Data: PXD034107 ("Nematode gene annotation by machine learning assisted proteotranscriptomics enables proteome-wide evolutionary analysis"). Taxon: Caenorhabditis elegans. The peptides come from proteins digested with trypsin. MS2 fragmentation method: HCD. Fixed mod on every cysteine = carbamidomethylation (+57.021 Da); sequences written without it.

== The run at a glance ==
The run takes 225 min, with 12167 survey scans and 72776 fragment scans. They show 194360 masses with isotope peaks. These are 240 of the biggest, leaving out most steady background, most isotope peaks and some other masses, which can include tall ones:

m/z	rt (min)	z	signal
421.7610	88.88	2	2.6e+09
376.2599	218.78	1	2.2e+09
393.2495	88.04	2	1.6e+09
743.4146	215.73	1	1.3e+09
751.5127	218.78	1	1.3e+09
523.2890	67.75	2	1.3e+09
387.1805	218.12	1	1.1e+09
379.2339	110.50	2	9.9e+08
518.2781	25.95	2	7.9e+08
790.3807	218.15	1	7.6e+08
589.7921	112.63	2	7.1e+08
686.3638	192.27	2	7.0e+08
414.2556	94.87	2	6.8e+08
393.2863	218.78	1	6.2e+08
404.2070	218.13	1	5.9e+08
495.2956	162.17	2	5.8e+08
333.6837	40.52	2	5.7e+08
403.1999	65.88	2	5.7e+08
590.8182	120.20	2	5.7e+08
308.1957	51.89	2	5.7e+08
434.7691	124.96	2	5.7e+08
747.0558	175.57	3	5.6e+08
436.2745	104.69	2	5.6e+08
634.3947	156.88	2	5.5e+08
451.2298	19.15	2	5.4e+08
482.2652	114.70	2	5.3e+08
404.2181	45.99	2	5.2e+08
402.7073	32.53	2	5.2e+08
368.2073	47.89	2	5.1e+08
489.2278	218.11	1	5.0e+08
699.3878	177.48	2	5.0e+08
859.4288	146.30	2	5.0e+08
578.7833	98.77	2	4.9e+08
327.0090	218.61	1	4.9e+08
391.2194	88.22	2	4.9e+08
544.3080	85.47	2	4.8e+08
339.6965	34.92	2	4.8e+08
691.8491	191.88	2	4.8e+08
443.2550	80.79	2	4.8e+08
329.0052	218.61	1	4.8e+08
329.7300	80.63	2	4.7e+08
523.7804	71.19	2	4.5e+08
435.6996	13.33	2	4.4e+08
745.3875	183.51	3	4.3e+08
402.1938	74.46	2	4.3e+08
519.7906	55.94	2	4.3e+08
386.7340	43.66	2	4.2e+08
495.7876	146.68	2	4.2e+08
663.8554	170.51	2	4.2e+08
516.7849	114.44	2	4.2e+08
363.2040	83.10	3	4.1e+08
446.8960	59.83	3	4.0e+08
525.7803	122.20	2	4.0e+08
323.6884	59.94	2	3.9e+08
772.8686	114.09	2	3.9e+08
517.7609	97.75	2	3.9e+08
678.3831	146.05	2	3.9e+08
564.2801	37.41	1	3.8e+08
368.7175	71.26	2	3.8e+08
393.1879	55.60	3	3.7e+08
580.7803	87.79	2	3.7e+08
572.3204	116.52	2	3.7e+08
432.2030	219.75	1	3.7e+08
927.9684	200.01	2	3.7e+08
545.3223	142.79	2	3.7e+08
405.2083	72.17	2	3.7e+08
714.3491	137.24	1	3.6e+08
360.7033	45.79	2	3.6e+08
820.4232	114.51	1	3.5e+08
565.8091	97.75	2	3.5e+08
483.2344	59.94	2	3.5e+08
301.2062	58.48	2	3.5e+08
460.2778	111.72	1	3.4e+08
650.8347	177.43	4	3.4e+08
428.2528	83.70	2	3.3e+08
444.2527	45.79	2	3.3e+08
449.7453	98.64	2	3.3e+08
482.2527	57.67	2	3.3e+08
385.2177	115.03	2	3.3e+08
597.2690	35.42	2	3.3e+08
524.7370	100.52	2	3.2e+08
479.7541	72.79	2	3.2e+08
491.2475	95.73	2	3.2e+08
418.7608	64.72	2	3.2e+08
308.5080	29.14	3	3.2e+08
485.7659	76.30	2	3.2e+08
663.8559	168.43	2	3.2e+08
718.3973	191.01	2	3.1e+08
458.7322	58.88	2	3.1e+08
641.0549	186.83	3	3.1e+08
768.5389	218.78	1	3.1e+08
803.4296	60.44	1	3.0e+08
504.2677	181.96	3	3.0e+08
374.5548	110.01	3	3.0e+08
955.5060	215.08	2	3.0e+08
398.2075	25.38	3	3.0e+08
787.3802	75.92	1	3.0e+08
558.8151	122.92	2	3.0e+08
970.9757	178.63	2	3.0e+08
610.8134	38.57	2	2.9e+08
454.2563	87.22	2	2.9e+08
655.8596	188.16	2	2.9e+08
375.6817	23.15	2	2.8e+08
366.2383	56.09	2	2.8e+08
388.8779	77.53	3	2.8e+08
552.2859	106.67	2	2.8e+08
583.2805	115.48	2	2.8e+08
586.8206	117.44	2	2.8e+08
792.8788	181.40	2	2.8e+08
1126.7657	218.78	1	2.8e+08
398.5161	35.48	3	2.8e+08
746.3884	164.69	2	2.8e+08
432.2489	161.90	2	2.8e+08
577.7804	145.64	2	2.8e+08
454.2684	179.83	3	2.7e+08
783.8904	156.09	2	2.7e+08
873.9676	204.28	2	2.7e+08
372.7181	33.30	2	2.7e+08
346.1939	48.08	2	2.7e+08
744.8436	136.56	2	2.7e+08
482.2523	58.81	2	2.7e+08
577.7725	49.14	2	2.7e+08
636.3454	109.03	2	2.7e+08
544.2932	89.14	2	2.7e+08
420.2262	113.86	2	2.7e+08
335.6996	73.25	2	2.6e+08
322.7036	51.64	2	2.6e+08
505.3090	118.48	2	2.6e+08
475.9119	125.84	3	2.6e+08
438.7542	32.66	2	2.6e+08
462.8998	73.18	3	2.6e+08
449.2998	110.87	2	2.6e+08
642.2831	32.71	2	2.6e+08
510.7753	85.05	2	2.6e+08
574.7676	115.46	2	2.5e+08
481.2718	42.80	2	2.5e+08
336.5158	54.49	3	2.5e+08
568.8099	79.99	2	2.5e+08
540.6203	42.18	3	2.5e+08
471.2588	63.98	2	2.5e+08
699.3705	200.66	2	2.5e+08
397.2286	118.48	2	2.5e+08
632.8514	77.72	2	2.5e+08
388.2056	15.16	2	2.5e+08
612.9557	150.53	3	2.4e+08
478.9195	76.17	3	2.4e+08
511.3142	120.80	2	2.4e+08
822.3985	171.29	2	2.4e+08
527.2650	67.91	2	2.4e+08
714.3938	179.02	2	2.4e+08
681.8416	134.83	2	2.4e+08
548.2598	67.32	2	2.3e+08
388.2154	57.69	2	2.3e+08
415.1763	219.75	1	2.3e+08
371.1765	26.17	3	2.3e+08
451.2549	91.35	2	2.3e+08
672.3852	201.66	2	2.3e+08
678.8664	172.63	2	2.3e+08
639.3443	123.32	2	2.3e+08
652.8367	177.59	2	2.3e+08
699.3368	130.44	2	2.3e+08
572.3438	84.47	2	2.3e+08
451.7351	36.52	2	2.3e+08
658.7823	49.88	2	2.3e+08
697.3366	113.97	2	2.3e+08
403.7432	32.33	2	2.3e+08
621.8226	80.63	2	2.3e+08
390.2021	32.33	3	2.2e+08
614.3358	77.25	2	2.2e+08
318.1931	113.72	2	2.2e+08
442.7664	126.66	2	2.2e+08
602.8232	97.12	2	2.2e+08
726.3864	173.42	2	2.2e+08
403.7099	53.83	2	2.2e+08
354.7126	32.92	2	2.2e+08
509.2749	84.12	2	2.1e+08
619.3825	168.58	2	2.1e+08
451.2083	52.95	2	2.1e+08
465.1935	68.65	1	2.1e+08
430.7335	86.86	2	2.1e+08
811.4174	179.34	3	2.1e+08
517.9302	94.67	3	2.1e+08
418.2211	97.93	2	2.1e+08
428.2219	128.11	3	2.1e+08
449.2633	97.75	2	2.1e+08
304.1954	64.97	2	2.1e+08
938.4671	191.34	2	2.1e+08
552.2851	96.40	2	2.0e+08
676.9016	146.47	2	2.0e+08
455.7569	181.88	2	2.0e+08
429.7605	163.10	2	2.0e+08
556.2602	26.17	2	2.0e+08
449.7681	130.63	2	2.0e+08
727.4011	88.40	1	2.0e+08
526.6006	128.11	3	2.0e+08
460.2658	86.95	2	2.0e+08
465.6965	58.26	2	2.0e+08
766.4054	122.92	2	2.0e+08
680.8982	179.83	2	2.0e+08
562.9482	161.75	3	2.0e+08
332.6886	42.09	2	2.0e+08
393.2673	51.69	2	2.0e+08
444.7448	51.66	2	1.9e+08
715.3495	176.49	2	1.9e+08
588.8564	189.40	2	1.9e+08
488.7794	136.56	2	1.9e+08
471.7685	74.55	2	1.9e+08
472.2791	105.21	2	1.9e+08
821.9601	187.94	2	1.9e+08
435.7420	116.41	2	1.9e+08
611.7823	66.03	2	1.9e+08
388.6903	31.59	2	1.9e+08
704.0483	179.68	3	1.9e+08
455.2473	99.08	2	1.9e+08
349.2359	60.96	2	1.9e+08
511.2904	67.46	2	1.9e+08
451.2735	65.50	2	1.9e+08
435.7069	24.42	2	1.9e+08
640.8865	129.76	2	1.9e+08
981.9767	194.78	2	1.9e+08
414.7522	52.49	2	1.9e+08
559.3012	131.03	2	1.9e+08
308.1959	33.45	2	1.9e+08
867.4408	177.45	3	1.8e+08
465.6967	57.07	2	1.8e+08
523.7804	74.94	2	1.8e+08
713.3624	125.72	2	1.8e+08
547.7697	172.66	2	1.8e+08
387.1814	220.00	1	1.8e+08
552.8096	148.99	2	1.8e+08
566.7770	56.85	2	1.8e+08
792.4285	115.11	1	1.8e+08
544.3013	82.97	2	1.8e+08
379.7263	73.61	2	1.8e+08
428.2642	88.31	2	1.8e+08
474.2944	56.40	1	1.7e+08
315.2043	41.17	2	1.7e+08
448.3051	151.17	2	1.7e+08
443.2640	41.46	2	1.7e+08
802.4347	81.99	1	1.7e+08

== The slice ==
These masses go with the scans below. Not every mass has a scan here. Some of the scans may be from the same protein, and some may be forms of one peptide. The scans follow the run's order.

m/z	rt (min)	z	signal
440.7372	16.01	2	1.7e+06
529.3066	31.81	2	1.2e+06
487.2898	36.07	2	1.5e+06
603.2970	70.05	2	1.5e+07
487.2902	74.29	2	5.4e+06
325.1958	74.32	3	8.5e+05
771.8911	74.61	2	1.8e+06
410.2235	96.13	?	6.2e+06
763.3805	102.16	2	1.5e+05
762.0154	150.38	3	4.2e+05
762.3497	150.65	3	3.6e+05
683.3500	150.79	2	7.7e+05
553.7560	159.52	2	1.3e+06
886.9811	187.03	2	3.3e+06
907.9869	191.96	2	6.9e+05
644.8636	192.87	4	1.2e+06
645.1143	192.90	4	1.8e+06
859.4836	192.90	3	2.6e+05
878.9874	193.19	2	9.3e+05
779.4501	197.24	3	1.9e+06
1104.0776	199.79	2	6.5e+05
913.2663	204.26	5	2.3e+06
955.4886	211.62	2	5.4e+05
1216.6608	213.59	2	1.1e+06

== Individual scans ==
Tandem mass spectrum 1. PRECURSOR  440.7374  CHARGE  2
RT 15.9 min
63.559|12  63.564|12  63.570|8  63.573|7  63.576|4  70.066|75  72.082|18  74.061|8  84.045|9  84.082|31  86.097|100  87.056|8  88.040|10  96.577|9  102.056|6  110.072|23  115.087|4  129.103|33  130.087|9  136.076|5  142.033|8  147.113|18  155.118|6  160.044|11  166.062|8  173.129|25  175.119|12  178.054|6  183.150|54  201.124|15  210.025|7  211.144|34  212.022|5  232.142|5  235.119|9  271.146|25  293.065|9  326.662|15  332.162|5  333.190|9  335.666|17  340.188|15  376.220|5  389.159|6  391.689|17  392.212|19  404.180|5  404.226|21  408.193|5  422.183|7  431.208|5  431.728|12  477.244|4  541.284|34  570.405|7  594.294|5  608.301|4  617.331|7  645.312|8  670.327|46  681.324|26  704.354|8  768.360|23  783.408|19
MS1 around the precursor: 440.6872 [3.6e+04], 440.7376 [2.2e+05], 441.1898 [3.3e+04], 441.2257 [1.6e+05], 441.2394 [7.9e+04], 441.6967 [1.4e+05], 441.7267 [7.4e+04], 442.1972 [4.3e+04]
Candidate peptides:
- PLEHATGR (confidence 99%)
Annotated peaks:
86.097: Imm-L/I
70.066: Imm-P
183.150: a2
670.327: y6
541.284: y5
211.144: b2
271.146: y5^2
110.072: Imm-H
404.226: y4
783.408: y7
392.212: y7^2
335.666: y6^2
326.662: y6-H2O^2
340.188: b3
175.119: y1
431.728: precursor-H2O^2
84.045: Imm-E-H2O
333.190: y3
74.061: Imm-T
102.056: Imm-E
232.142: y2
477.244: b4

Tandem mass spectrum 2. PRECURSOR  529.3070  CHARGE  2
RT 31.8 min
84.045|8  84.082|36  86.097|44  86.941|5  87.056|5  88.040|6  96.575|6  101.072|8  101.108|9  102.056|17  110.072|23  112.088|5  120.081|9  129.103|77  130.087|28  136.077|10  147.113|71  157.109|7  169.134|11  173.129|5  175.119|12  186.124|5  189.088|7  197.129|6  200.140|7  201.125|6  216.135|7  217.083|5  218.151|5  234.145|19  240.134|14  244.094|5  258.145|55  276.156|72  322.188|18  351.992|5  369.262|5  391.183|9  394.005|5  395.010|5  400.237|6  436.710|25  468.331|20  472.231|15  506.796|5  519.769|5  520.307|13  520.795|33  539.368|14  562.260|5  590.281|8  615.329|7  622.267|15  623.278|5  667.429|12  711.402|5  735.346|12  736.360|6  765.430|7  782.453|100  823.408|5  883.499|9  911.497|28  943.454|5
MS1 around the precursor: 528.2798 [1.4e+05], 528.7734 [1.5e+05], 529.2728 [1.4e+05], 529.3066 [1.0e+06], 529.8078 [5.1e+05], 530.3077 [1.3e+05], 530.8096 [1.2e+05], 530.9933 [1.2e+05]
Candidate peptides:
- RVLVAQDEK (confidence 99%)
Annotated peaks:
782.453: b7
129.103: y1-H2O
276.156: y2
147.113: y1
258.145: y2-H2O
86.097: Imm-L/I
84.082: Imm-K-NH3
520.795: precursor-NH3^2
130.087: y1-NH3
911.497: b8
468.331: b4
102.056: Imm-E
539.368: b5
667.429: b6
391.183: y3
101.108: Imm-K
883.499: a8
590.281: y5
84.045: Imm-E-H2O
101.072: Imm-Q
765.430: b7-NH3
88.040: Imm-D
369.262: b3
244.094: internal QD
112.088: Imm-R-NH3

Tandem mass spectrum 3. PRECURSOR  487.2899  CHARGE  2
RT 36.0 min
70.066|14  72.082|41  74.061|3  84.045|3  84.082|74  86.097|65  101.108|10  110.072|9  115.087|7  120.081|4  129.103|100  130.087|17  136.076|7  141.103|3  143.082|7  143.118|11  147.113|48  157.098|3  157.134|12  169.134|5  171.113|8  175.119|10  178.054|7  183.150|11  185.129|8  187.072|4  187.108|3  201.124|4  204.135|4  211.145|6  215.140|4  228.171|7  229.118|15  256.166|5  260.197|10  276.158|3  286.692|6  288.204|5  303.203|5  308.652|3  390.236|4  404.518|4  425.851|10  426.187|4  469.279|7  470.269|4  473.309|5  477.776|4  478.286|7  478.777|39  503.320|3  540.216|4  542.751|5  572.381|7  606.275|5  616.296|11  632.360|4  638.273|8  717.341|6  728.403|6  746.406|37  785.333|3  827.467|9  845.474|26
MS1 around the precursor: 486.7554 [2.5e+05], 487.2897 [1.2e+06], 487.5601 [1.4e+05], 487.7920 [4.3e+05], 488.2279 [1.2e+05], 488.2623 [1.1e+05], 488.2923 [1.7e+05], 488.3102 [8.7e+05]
Candidate peptides:
- KVNELSGVK (confidence 99%)
Annotated peaks:
129.103: y1-H2O
84.082: Imm-K-NH3
86.097: Imm-L/I
147.113: y1
72.082: Imm-V
478.777: precursor-NH3^2
746.406: y7
845.474: y8
130.087: y1-NH3
101.108: a1
827.467: b8
478.286: precursor-H2O^2
228.171: b2
728.403: b7
211.145: b2-NH3
303.203: y3
390.236: y4
632.360: y6
201.124: internal LS
187.108: y4-NH3^2
84.045: Imm-E-H2O
157.098: internal GV
503.320: y5

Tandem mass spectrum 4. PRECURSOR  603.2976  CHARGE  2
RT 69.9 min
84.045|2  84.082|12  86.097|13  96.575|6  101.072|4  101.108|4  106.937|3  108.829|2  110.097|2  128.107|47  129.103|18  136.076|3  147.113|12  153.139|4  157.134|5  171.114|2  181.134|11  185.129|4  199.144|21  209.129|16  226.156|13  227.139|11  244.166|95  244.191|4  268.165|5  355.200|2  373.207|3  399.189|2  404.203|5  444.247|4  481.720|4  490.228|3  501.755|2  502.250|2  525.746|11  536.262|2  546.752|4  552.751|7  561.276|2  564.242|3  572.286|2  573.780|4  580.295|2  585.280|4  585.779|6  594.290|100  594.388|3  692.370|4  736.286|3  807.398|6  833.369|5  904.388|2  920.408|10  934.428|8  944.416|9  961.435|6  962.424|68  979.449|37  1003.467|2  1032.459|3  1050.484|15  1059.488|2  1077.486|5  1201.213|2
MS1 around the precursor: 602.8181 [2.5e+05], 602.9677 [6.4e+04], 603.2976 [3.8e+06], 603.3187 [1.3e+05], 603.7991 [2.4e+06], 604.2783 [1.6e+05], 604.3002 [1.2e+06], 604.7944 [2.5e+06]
Candidate peptides:
- [Acetyl]-LAGDDRYEPK (confidence 80%)
Annotated peaks:
594.290: precursor-H2O^2
244.166: y2
962.424: b8
128.107: a1
979.449: y8
199.144: a2
129.103: y1-H2O
209.129: b2-H2O
1050.484: y9
226.156: y2-H2O
86.097: Imm-L/I
147.113: y1
84.082: Imm-K-NH3
227.139: b2
525.746: y9^2
944.416: b8-H2O
934.428: a8
807.398: y6
961.435: y8-H2O
404.203: y6^2
833.369: b7
101.108: Imm-K
481.720: b8^2
692.370: y5
136.076: Imm-Y
490.228: y8^2
564.242: internal DRYE
373.207: y3
399.189: b4
355.200: y3-H2O
1059.488: b9
84.045: Imm-E-H2O

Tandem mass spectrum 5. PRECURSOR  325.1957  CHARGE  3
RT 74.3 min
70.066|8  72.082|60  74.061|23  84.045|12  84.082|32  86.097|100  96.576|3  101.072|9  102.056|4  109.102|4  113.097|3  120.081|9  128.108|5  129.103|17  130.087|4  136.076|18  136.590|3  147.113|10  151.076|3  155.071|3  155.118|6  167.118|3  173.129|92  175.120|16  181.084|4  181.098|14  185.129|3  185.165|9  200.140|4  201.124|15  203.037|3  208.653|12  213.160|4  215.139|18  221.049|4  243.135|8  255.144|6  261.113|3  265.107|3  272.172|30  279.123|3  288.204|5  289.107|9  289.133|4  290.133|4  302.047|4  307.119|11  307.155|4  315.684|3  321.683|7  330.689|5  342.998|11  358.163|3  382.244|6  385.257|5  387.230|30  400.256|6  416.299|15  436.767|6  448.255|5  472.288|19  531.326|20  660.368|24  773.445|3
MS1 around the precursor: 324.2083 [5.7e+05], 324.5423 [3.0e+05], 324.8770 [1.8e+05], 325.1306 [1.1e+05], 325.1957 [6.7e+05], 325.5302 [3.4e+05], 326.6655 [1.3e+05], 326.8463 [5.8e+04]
Candidate peptides:
- TVLEDIRK (confidence 99%)
Annotated peaks:
86.097: Imm-L/I
173.129: a2
72.082: Imm-V
84.082: Imm-K-NH3
387.230: y6^2
660.368: y5
74.061: y1^2
531.326: y4
215.139: internal LE-CO
129.103: y1-H2O
201.124: b2
416.299: y3
84.045: Imm-E-H2O
208.653: y3^2
147.113: y1
185.165: internal VL-CO
243.135: internal LE
321.683: y5-H2O^2
436.767: y7^2
330.689: y5^2
130.087: y1-NH3
102.056: Imm-E
200.140: y3-NH3^2
213.160: internal VL
358.163: internal LED
773.445: y6

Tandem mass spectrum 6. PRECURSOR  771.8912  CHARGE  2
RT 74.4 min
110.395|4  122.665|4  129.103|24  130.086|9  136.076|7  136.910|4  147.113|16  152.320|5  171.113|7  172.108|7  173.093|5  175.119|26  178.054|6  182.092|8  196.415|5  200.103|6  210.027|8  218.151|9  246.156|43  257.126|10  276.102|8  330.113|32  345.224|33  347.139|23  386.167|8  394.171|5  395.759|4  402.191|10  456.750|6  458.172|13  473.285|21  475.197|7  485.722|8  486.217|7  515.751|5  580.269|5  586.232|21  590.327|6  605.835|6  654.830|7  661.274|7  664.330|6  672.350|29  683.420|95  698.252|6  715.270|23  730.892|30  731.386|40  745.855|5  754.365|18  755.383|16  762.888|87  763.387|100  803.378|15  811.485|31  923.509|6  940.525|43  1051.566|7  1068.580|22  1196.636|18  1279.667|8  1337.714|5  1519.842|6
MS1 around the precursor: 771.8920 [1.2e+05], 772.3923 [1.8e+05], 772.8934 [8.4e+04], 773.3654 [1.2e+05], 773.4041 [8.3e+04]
Candidate peptides:
- QAM[Oxidation]QQEQPLQVAR (confidence 99%)
Annotated peaks:
763.387: precursor-H2O^2 13C
683.420: y6
762.888: precursor-H2O^2
940.525: y8
246.156: y2
345.224: y3
330.113: b3-NH3
811.485: y7
175.119: y1
347.139: b3
715.270: b6-NH3
1068.580: y9
586.232: b5-NH3
473.285: y4
1196.636: y10
458.172: b4-NH3
257.126: internal QQ
386.167: internal QQE
276.102: internal M[Oxidation]Q
182.092: b2-H2O
172.108: a2
475.197: b4
171.113: internal VA
200.103: b2

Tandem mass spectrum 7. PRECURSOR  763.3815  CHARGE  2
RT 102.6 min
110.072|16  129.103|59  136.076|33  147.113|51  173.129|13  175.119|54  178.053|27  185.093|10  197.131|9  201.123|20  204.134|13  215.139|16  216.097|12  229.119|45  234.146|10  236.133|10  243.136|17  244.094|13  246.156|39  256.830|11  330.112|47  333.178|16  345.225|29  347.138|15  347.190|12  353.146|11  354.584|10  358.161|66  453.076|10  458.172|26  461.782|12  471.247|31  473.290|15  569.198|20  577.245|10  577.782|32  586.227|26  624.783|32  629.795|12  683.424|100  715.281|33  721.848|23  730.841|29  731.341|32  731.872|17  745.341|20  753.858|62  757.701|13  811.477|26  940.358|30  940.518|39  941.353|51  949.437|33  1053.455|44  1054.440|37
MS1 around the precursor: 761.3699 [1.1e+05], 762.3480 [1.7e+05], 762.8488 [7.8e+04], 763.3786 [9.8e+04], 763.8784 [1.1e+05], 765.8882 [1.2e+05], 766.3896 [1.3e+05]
Against scan 6, this peptide measures about 17.02 Da lighter. Recurring here: that scan's y1, y2, y3, y4, y6, y7 and y8. Moved by the same mass: scan 6's b3 to 330.112, b4 to 458.172.
Candidate peptides:
- [Gln->pyro-Glu]-QAM[Oxidation]QQEQPLQVAR (confidence 99%)
Annotated peaks:
683.424: y6
175.119: y1
330.112: b3
1053.455: b9
940.518: y8
246.156: y2
715.281: b6
345.225: y3
586.227: b5
811.477: y7
458.172: b4
569.198: b5-NH3
347.138: internal AM[Oxidation]Q
473.290: y4

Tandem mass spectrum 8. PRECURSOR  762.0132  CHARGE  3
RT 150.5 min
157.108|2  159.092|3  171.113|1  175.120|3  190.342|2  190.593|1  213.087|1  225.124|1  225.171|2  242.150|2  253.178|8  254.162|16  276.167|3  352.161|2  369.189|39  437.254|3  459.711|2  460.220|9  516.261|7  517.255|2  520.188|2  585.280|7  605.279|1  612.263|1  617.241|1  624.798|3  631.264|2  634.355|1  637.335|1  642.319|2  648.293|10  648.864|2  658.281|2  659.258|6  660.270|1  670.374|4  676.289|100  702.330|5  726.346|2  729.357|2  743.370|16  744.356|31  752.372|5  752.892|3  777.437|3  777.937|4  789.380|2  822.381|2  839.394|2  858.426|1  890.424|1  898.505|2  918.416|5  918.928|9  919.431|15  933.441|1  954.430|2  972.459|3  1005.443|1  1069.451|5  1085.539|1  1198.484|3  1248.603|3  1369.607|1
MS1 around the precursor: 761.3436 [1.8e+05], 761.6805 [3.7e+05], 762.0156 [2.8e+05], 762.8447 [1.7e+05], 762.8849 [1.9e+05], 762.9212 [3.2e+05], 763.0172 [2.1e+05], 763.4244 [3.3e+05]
Candidate peptides:
- GKGDGNISWGLEDDSDM[Oxidation]TLTR as its M+1 isotope (confidence 99%)
Annotated peaks:
676.289: y12-NH3^2
752.372: y6
1069.451: y9
1198.484: y10
972.459: b10
175.120: y1
276.167: y2
159.092: Imm-W
839.394: y7
954.430: y8
729.357: b8
157.108: y1-H2O
642.319: b7
822.381: y7-NH3
637.335: y5
1085.539: b11
890.424: y8-CH4SO

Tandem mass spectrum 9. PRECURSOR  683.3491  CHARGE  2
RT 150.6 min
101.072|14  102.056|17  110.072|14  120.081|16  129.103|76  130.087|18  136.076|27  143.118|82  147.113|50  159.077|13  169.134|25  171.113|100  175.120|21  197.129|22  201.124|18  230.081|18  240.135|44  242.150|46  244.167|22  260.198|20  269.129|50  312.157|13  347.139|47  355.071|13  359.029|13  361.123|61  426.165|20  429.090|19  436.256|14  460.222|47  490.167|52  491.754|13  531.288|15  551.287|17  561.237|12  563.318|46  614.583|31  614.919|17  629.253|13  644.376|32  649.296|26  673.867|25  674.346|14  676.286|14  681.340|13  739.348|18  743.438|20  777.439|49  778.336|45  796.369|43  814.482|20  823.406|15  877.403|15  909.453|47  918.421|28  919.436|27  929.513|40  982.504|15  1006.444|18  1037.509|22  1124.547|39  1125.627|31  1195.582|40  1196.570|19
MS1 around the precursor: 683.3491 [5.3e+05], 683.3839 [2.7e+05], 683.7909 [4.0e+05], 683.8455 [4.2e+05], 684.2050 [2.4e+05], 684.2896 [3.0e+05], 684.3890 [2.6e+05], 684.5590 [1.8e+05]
Candidate peptides:
- AVASQLDCNFLK (confidence 99%)
Annotated peaks:
171.113: b2
143.118: a2
129.103: y1-H2O
147.113: y1
909.453: y7
242.150: b3
796.369: y6
1195.582: y10
1124.547: y9
1037.509: y8
260.198: y2
130.087: y1-NH3
120.081: Imm-F
674.346: precursor-H2O^2
101.072: Imm-Q
681.340: y5

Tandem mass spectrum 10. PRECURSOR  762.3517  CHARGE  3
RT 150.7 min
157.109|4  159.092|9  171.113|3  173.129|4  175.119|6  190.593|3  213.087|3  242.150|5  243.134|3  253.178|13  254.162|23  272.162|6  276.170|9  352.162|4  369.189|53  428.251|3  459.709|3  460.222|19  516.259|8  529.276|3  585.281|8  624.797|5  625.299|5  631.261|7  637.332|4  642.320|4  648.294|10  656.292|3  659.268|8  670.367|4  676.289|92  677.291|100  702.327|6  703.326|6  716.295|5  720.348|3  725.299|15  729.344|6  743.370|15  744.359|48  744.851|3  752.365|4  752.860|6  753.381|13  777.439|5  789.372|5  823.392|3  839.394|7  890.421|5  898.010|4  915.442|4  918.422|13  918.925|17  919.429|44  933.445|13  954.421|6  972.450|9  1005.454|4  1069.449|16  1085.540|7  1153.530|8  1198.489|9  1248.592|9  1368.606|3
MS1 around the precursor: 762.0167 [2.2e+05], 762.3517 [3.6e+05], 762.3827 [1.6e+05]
Candidate peptides:
- GKGDGNISWGLEDDSDM[Oxidation]TLTR as its M+2 isotope (confidence 99%)
Annotated peaks:
676.289: y12-NH3^2
1069.449: y9
1198.489: y10
276.170: y2
159.092: Imm-W
972.450: b10
839.394: y7
1085.540: b11
954.421: y8
175.119: y1
729.344: b8
625.299: b7-NH3
890.421: y8-CH4SO
1005.454: y9-CH4SO
752.365: y6
915.442: b9
157.109: y1-H2O
642.320: b7
637.332: y5
656.292: y11^2
1368.606: y12

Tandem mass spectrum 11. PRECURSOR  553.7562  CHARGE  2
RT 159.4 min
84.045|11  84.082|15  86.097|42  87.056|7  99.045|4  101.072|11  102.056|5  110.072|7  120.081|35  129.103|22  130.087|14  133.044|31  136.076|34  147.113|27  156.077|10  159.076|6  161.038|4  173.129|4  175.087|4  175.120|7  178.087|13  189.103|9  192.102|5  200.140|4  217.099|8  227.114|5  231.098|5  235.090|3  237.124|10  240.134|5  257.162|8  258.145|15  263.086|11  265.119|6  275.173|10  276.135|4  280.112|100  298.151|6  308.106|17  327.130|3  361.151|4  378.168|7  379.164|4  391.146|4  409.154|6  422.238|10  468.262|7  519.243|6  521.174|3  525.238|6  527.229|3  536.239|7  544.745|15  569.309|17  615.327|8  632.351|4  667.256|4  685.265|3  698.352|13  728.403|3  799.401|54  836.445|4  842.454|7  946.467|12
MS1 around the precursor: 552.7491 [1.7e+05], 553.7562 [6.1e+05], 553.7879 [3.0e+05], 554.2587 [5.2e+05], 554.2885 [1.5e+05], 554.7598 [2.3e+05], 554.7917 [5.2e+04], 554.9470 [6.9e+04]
Candidate peptides:
- CFTEFFQK (confidence 99%)
Annotated peaks:
280.112: a2
799.401: y6
120.081: Imm-F
133.044: a1
147.113: y1
129.103: y1-H2O
308.106: b2
569.309: y4
84.082: Imm-K-NH3
258.145: y2-NH3
544.745: precursor-H2O^2
130.087: y1-NH3
698.352: y5
946.467: y7
101.072: Imm-Q
84.045: Imm-E-H2O
422.238: y3
275.173: y2
257.162: y2-H2O
378.168: internal FTE
409.154: b3
525.238: internal FTEF
102.056: Imm-E
231.098: internal TE
276.135: internal FQ
391.146: b3-H2O
667.256: b5-H2O
685.265: b5

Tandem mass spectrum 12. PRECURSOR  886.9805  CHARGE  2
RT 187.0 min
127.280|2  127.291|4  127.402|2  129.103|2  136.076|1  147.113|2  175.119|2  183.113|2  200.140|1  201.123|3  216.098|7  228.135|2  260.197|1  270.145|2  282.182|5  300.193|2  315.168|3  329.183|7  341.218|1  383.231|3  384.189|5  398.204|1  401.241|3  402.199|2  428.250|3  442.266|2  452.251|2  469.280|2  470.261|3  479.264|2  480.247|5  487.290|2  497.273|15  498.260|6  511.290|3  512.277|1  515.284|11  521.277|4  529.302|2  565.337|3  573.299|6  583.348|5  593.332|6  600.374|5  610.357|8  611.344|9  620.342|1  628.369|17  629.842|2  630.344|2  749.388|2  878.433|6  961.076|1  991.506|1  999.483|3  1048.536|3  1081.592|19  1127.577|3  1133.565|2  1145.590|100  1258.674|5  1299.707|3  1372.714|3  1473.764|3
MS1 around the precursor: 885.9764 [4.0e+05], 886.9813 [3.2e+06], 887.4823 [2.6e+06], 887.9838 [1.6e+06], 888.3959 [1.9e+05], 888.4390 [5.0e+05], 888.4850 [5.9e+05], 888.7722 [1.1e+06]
Candidate peptides:
- LSVTNIPGIEEVNM[Oxidation]IK (confidence 99%)
Annotated peaks:
1145.590: y10
1081.592: y10-CH4SO
628.369: b6
497.273: b5-H2O
515.284: b5
611.344: b6-NH3
610.357: b6-H2O
216.098: internal TN
329.183: internal TNI
573.299: y10^2
498.260: b5-NH3
878.433: y7
600.374: a6
282.182: b3-H2O
1258.674: y11
521.277: y4
315.168: internal VTN
201.123: b2
1473.764: y13
383.231: b4-H2O
1048.536: y9
1372.714: y12
428.250: internal VTNI
401.241: b4
1127.577: y10-H2O
228.135: internal NI
147.113: y1
487.290: a5
402.199: internal SVTN
749.388: y6
129.103: y1-H2O
183.113: b2-H2O
300.193: b3
630.344: y11^2 13C
629.842: y11^2
200.140: internal NI-CO
260.197: y2
991.506: y8
620.342: y5

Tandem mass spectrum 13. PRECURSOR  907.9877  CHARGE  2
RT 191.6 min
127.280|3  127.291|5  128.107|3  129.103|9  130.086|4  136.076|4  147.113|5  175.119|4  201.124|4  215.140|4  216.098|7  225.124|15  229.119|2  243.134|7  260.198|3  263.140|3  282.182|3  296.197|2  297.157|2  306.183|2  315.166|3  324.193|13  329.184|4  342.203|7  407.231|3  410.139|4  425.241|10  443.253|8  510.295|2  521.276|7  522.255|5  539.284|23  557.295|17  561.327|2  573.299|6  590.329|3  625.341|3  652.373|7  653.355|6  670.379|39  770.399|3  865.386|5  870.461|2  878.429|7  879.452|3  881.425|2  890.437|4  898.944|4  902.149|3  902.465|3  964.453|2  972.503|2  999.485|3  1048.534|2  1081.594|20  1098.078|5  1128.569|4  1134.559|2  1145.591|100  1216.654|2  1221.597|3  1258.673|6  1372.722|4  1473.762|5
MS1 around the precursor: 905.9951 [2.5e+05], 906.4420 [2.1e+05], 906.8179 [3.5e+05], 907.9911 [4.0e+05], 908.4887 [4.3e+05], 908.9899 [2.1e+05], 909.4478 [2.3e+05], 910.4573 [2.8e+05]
Against scan 12, this peptide measures about 42.01 Da heavier. Recurring here: scan 12's y4, y7, y9, y10, y10^2, y11, y12 and y13. Shifted by that mass: scan 12's b2 to 243.134, b3 to 342.203, b4 to 443.253, b5 to 557.295, b6 to 670.379.
Candidate peptides:
- [Acetyl]-LSVTNIPGIEEVNM[Oxidation]IK (confidence 80%)
Annotated peaks:
1145.591: y10
670.379: b6
539.284: b5-H2O
1081.594: y10-CH4SO
557.295: b5
225.124: b2-H2O
324.193: b3-H2O
425.241: b4-H2O
129.103: y1-H2O
443.253: b4
342.203: b3
521.276: y4
652.373: b6-H2O
243.134: b2
878.429: y7
216.098: internal TN
573.299: y10^2
653.355: b6-NH3
1258.673: y11
147.113: y1
1473.762: y13
215.140: a2
1372.722: y12
201.124: internal VT
329.184: internal TNI
1128.569: y10-NH3
130.086: y1-NH3
260.198: y2
315.166: internal VTN
128.107: a1
407.231: y3
297.157: internal VTN-H2O
229.119: internal EV
1048.534: y9

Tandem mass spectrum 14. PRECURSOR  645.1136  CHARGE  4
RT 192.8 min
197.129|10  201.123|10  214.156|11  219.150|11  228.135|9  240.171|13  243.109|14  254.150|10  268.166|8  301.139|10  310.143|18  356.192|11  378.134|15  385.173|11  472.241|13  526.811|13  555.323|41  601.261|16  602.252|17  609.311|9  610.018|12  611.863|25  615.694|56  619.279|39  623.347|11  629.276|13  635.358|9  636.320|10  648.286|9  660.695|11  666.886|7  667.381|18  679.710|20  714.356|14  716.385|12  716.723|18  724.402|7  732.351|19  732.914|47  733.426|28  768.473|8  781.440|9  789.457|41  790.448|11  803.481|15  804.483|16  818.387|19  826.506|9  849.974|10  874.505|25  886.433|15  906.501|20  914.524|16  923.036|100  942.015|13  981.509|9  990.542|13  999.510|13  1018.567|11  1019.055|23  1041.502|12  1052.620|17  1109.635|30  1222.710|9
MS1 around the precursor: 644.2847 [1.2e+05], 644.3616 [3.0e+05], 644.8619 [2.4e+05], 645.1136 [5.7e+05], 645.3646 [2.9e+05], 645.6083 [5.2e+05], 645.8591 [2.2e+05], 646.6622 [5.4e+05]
Candidate peptides:
- QITEM[Oxidation]LPGILNQLGPESLTHLKK as its M+1 isotope (confidence 99%)
Annotated peaks:
923.036: y17^2
615.694: y17^3
732.914: y13^2
555.323: y10^2
789.457: y14^2
619.279: b5
1109.635: y10
874.505: y16^2
611.863: y11^2
732.351: b6
667.381: y12-NH3^2
602.252: b5-NH3
1052.620: y9
914.524: y17-NH3^2
601.261: b5-H2O
378.134: internal TEM[Oxidation]
886.433: b8
243.109: internal NQ
714.356: b6-H2O
999.510: b9
472.241: b4
526.811: y9^2
356.192: internal LNQ
214.156: a2
201.123: internal SL
228.135: internal LN
826.506: y7
1222.710: y11
981.509: b9-H2O
268.166: internal LPG
724.402: y13-NH3^2
666.886: y12-H2O^2

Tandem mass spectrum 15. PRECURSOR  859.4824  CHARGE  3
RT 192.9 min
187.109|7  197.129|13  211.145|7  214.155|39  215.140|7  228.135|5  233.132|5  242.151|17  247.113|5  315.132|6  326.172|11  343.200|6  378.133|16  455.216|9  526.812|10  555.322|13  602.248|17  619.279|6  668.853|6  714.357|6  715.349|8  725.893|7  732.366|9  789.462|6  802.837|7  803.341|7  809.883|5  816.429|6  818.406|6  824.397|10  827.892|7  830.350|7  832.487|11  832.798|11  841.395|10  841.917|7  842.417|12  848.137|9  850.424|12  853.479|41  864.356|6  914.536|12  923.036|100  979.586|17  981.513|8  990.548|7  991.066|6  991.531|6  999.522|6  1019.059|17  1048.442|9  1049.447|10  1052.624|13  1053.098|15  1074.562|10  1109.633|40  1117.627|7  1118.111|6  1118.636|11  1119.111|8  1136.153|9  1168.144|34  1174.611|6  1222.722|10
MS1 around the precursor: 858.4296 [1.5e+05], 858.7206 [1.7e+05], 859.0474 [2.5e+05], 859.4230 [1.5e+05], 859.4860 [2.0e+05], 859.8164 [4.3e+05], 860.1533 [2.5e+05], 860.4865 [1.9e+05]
Candidate peptides:
- QITEM[Oxidation]LPGILNQLGPESLTHLKK (confidence 90%)
Annotated peaks:
923.036: y17^2
853.479: precursor-H2O^3
1109.633: y10
214.155: a2
1168.144: y21^2
602.248: b5-NH3
979.586: y18^2
242.151: b2
378.133: internal TEM[Oxidation]
1053.098: y19^2
197.129: internal IT-H2O
1052.624: y9
555.322: y10^2
326.172: b3-NH3
526.812: y9^2
1222.722: y11
1136.153: y21-CH4SO^2
732.366: b6
455.216: b4-NH3
981.513: b9-H2O
215.140: internal IT
1117.627: y20^2
211.145: internal LP
619.279: b5
714.357: b6-H2O
999.522: b9
343.200: b3
789.462: y14^2
228.135: internal LN

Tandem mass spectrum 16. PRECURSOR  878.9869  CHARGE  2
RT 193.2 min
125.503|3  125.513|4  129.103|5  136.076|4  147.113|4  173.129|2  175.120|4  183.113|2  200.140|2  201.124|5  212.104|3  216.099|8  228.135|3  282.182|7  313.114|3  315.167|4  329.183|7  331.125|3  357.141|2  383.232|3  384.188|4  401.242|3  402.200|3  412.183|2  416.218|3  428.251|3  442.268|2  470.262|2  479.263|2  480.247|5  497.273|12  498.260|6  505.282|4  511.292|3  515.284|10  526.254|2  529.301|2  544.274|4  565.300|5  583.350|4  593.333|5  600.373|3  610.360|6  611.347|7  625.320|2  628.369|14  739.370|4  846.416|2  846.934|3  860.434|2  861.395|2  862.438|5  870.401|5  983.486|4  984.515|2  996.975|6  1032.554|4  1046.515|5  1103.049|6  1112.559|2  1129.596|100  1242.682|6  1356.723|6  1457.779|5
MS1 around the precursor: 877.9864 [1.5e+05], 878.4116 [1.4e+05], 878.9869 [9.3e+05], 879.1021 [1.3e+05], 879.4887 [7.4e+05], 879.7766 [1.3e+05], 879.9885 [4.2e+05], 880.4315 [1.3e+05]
Compared with scan 12, this peptide measures about 15.99 Da lighter. The peaks in common include that scan's b2, b4, b5, b6 and y1. Moved by the same mass, divided by the ion's charge: scan 12's y4 to 505.282, y7 to 862.438, y10 to 1129.596, y10^2 to 565.300, y11 to 1242.682.
Candidate peptides:
- LSVTNIPGIEEVNMIK (confidence 99%)
Annotated peaks:
1129.596: y10
628.369: b6
497.273: b5-H2O
515.284: b5
216.099: internal TN
611.347: b6-NH3
329.183: internal TNI
282.182: b3-H2O
610.360: b6-H2O
1242.682: y11
498.260: b5-NH3
1356.723: y12
862.438: y7
129.103: y1-H2O
565.300: y10^2
201.124: b2
1457.779: y13
147.113: y1
505.282: y4
315.167: internal VTN
228.135: internal NI
428.251: internal VTNI
383.232: b4-H2O
600.373: a6
402.200: internal SVTN
401.242: b4
200.140: internal NI-CO
526.254: internal PGIEE
173.129: a2
183.113: b2-H2O
479.263: y8-H2O^2
625.320: internal PGIEEV

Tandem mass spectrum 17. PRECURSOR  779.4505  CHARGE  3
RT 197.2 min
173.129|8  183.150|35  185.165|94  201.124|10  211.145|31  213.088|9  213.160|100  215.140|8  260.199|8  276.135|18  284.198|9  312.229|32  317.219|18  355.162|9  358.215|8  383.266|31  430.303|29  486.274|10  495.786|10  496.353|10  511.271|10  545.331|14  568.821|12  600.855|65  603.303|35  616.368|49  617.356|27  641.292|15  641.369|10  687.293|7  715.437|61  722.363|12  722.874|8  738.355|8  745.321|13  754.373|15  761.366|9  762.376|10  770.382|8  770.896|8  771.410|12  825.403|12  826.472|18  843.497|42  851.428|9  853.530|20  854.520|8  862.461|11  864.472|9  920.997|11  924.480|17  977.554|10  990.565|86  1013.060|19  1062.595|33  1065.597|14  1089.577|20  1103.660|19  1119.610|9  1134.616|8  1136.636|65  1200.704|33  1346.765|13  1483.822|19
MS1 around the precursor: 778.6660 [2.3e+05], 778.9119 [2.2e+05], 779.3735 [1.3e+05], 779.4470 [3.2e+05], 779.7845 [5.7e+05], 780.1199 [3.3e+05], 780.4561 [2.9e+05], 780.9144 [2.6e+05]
Candidate peptides:
- VIVAINKDPDAPIFQVADIGLK (confidence 99%)
Annotated peaks:
213.160: b2
185.165: a2
990.565: y9
1136.636: b11
600.855: y11^2
715.437: y7
616.368: y6
843.497: y8
183.150: internal PI-CO
1062.595: y20^2
1200.704: y11
312.229: b3
383.266: b4
211.145: internal PI
430.303: y4
1103.660: y10
1013.060: y19^2
1483.822: y14
276.135: internal FQ
826.472: y8-NH3
317.219: y3
1065.597: b10
545.331: y5
1346.765: b13
568.821: b11^2
920.997: y17^2
495.786: y9^2
496.353: b5
486.274: internal PIFQ
1119.610: b11-NH3
284.198: internal IVA
213.088: internal DP
358.215: internal PIF
260.199: y2

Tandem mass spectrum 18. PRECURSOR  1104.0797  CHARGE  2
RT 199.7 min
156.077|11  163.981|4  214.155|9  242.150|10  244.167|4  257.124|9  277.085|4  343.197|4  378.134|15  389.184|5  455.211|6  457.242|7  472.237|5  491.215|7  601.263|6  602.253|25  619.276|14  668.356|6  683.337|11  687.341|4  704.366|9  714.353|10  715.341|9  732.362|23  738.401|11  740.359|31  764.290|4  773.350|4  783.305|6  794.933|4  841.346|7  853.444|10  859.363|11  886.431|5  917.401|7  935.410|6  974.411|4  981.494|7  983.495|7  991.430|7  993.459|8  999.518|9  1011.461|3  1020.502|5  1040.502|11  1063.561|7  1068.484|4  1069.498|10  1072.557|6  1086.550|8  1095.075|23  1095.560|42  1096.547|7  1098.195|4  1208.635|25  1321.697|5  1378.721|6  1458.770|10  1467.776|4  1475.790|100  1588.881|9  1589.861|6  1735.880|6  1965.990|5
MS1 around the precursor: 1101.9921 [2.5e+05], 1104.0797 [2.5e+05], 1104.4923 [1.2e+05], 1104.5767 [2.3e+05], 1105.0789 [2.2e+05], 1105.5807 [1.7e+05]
Against scan 15, the neutral mass is about 369.28 Da lighter. Recurring here: scan 15's b2, b3, b5, b6 and b9. Shifted by that mass, divided by the ion's charge: scan 15's y9 to 683.337 (y6 here), y10 to 740.359 (y7 here), y11 to 853.444 (y8 here), y17^2 to 738.401 (y14^2 here), y18^2 to 794.933 (y15^2 here).
Candidate peptides:
- QITEM[Oxidation]LPGILNQLGPESLTH (confidence 99%)
Annotated peaks:
1475.790: y14
1095.560: y10
740.359: y7
602.253: b5-NH3
1208.635: y11
1095.075: precursor-H2O^2
732.362: b6
378.134: internal TEM[Oxidation]
619.276: b5
738.401: y14^2
156.077: y1
683.337: y6
242.150: b2
714.353: b6-H2O
853.444: y8
1458.770: y14-NH3
1588.881: y15
715.341: b6-NH3
704.366: a6
999.518: b9
214.155: a2
257.124: y2
491.215: internal ITEM[Oxidation]
457.242: y4
981.494: y9
983.495: y18^2
601.263: b5-H2O
1378.721: y13
455.211: b4-NH3
1735.880: y16
472.237: b4
1965.990: y18
1321.697: y12
886.431: b8
343.197: b3
794.933: y15^2
277.085: internal EM[Oxidation]
1467.776: b13

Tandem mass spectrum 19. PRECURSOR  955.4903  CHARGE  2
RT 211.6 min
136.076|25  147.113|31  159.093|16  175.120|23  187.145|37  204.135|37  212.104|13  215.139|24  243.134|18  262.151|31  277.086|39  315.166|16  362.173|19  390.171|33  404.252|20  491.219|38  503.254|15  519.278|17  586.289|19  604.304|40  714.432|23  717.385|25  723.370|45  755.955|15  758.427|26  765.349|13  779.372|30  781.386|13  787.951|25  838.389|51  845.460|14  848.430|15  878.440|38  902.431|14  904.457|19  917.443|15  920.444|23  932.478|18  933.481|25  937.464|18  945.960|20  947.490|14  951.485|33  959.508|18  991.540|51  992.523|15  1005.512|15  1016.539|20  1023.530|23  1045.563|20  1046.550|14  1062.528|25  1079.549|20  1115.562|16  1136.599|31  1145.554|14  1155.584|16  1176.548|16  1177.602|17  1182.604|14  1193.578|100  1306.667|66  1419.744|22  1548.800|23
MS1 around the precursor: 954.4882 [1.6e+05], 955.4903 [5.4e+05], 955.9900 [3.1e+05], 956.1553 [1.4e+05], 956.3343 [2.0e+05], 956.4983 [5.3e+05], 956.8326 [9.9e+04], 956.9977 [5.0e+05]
Candidate peptides:
- TLM[Oxidation]ELLNQLDGFDSLGK (confidence 99%)
Annotated peaks:
1193.578: y11
1306.667: y12
838.389: y8
723.370: y7
604.304: b5
277.086: internal M[Oxidation]E
491.219: b4
187.145: a2
204.135: y2
951.485: y9
390.171: internal LM[Oxidation]E
147.113: y1
1062.528: y10-NH3
933.481: y9-H2O
717.385: b6
215.139: b2
1548.800: y14
1419.744: y13
1079.549: y10
404.252: y4
586.289: b5-H2O
362.173: b3
243.134: internal EL
519.278: y5
1176.548: y11-NH3
848.430: y15^2
503.254: internal LM[Oxidation]EL

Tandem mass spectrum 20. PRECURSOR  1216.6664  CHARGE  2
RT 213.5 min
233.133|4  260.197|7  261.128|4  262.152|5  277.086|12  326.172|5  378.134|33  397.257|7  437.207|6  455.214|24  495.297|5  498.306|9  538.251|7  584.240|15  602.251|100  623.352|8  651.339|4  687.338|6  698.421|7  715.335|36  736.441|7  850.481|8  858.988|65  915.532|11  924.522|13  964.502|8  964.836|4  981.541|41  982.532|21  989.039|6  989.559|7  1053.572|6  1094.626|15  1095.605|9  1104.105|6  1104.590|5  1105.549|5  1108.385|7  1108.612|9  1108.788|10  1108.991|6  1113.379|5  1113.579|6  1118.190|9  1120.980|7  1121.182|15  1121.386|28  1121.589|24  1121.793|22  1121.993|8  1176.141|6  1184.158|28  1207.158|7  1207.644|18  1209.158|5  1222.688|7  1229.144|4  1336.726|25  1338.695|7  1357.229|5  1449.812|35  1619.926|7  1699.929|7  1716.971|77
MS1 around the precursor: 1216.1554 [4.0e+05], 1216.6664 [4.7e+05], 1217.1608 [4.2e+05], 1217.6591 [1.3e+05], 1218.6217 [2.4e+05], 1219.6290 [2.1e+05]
Candidate peptides:
- QITEMLPGILNQLGPESLTHLK (confidence 99%)
Annotated peaks:
1716.971: y16
858.988: y16^2
981.541: y9
1449.812: y13
1336.726: y12
455.214: b4-NH3
1094.626: y10
924.522: y8
915.532: y17^2
498.306: y4
623.352: internal PGILNQ
850.481: y16-NH3^2
698.421: y6
1222.688: y11
260.197: y2
397.257: y3
1619.926: y15
495.297: internal PGILN
326.172: b3-NH3

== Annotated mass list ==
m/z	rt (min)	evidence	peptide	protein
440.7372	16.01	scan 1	PLEHATGR	cox-5b
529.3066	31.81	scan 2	RVLVAQDEK	F27D4.1
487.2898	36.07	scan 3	KVNELSGVK	rpt-1
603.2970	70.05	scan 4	[Acetyl]-LAGDDRYEPK (uncertain)	cox-5b, if the peptide is right
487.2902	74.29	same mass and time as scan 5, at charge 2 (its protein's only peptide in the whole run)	TVLEDIRK	uev-1 (rests on one peptide)
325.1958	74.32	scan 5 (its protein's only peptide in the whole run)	TVLEDIRK	uev-1 (rests on one peptide)
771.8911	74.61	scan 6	QAM[Oxidation]QQEQPLQVAR	rpt-1
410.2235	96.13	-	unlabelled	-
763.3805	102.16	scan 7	[Gln->pyro-Glu]-QAM[Oxidation]QQEQPLQVAR	rpt-1
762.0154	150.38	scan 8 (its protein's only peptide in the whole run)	GKGDGNISWGLEDDSDM[Oxidation]TLTR as its M+1 isotope	uev-1 (rests on one peptide)
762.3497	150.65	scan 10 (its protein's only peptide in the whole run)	GKGDGNISWGLEDDSDM[Oxidation]TLTR as its M+2 isotope	uev-1 (rests on one peptide)
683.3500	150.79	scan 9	AVASQLDCNFLK	rpt-4
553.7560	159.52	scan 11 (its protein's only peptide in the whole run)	CFTEFFQK	mdmh-35 (rests on one peptide)
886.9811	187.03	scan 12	LSVTNIPGIEEVNM[Oxidation]IK	icd-1
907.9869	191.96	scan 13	[Acetyl]-LSVTNIPGIEEVNM[Oxidation]IK (uncertain)	icd-1, if the peptide is right
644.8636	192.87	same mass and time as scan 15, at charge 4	QITEM[Oxidation]LPGILNQLGPESLTHLKK	icd-1
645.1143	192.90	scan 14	QITEM[Oxidation]LPGILNQLGPESLTHLKK as its M+1 isotope	icd-1
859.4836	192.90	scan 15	QITEM[Oxidation]LPGILNQLGPESLTHLKK	icd-1
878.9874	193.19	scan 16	LSVTNIPGIEEVNMIK	icd-1
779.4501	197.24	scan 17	VIVAINKDPDAPIFQVADIGLK	F27D4.1
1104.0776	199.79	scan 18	QITEM[Oxidation]LPGILNQLGPESLTH	icd-1
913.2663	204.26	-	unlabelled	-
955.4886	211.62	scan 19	TLM[Oxidation]ELLNQLDGFDSLGK	rpt-4
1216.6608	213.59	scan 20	QITEMLPGILNQLGPESLTHLK	icd-1

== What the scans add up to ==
- Scans 2 and 17: 2 peptides of Probable electron transfer flavoprotein subunit alpha, mitochondrial (F27D4.1, Q93615, Caenorhabditis elegans). These scans cover residues 76-84 and 296-317 of its 332 residues.
- Scans 3, 6 and 7: 2 peptides of 26S proteasome regulatory subunit 7 (rpt-1, Q18787, Caenorhabditis elegans). These scans cover residues 60-68 and 87-99 of its 435 residues.
- Scans 5, 8 and 10: 2 peptides of Ubiquitin-conjugating enzyme E2 variant 1 (uev-1, O45495, Caenorhabditis elegans). These scans cover residues 20-40 and 112-119 of its 139 residues.
- Scans 9 and 19: 2 peptides of Probable 26S proteasome regulatory subunit 10B (rpt-4, O17071, Caenorhabditis elegans). These scans cover residues 203-214 and 273-289 of its 406 residues.
- Scans 12, 14, 15, 16, 18 and 20: 4 peptides of Transcription factor BTF3 homolog (icd-1, Q18885, Caenorhabditis elegans). These scans cover residues 53-68 and 100-122 of its 161 residues. Scan 13 may belong here too.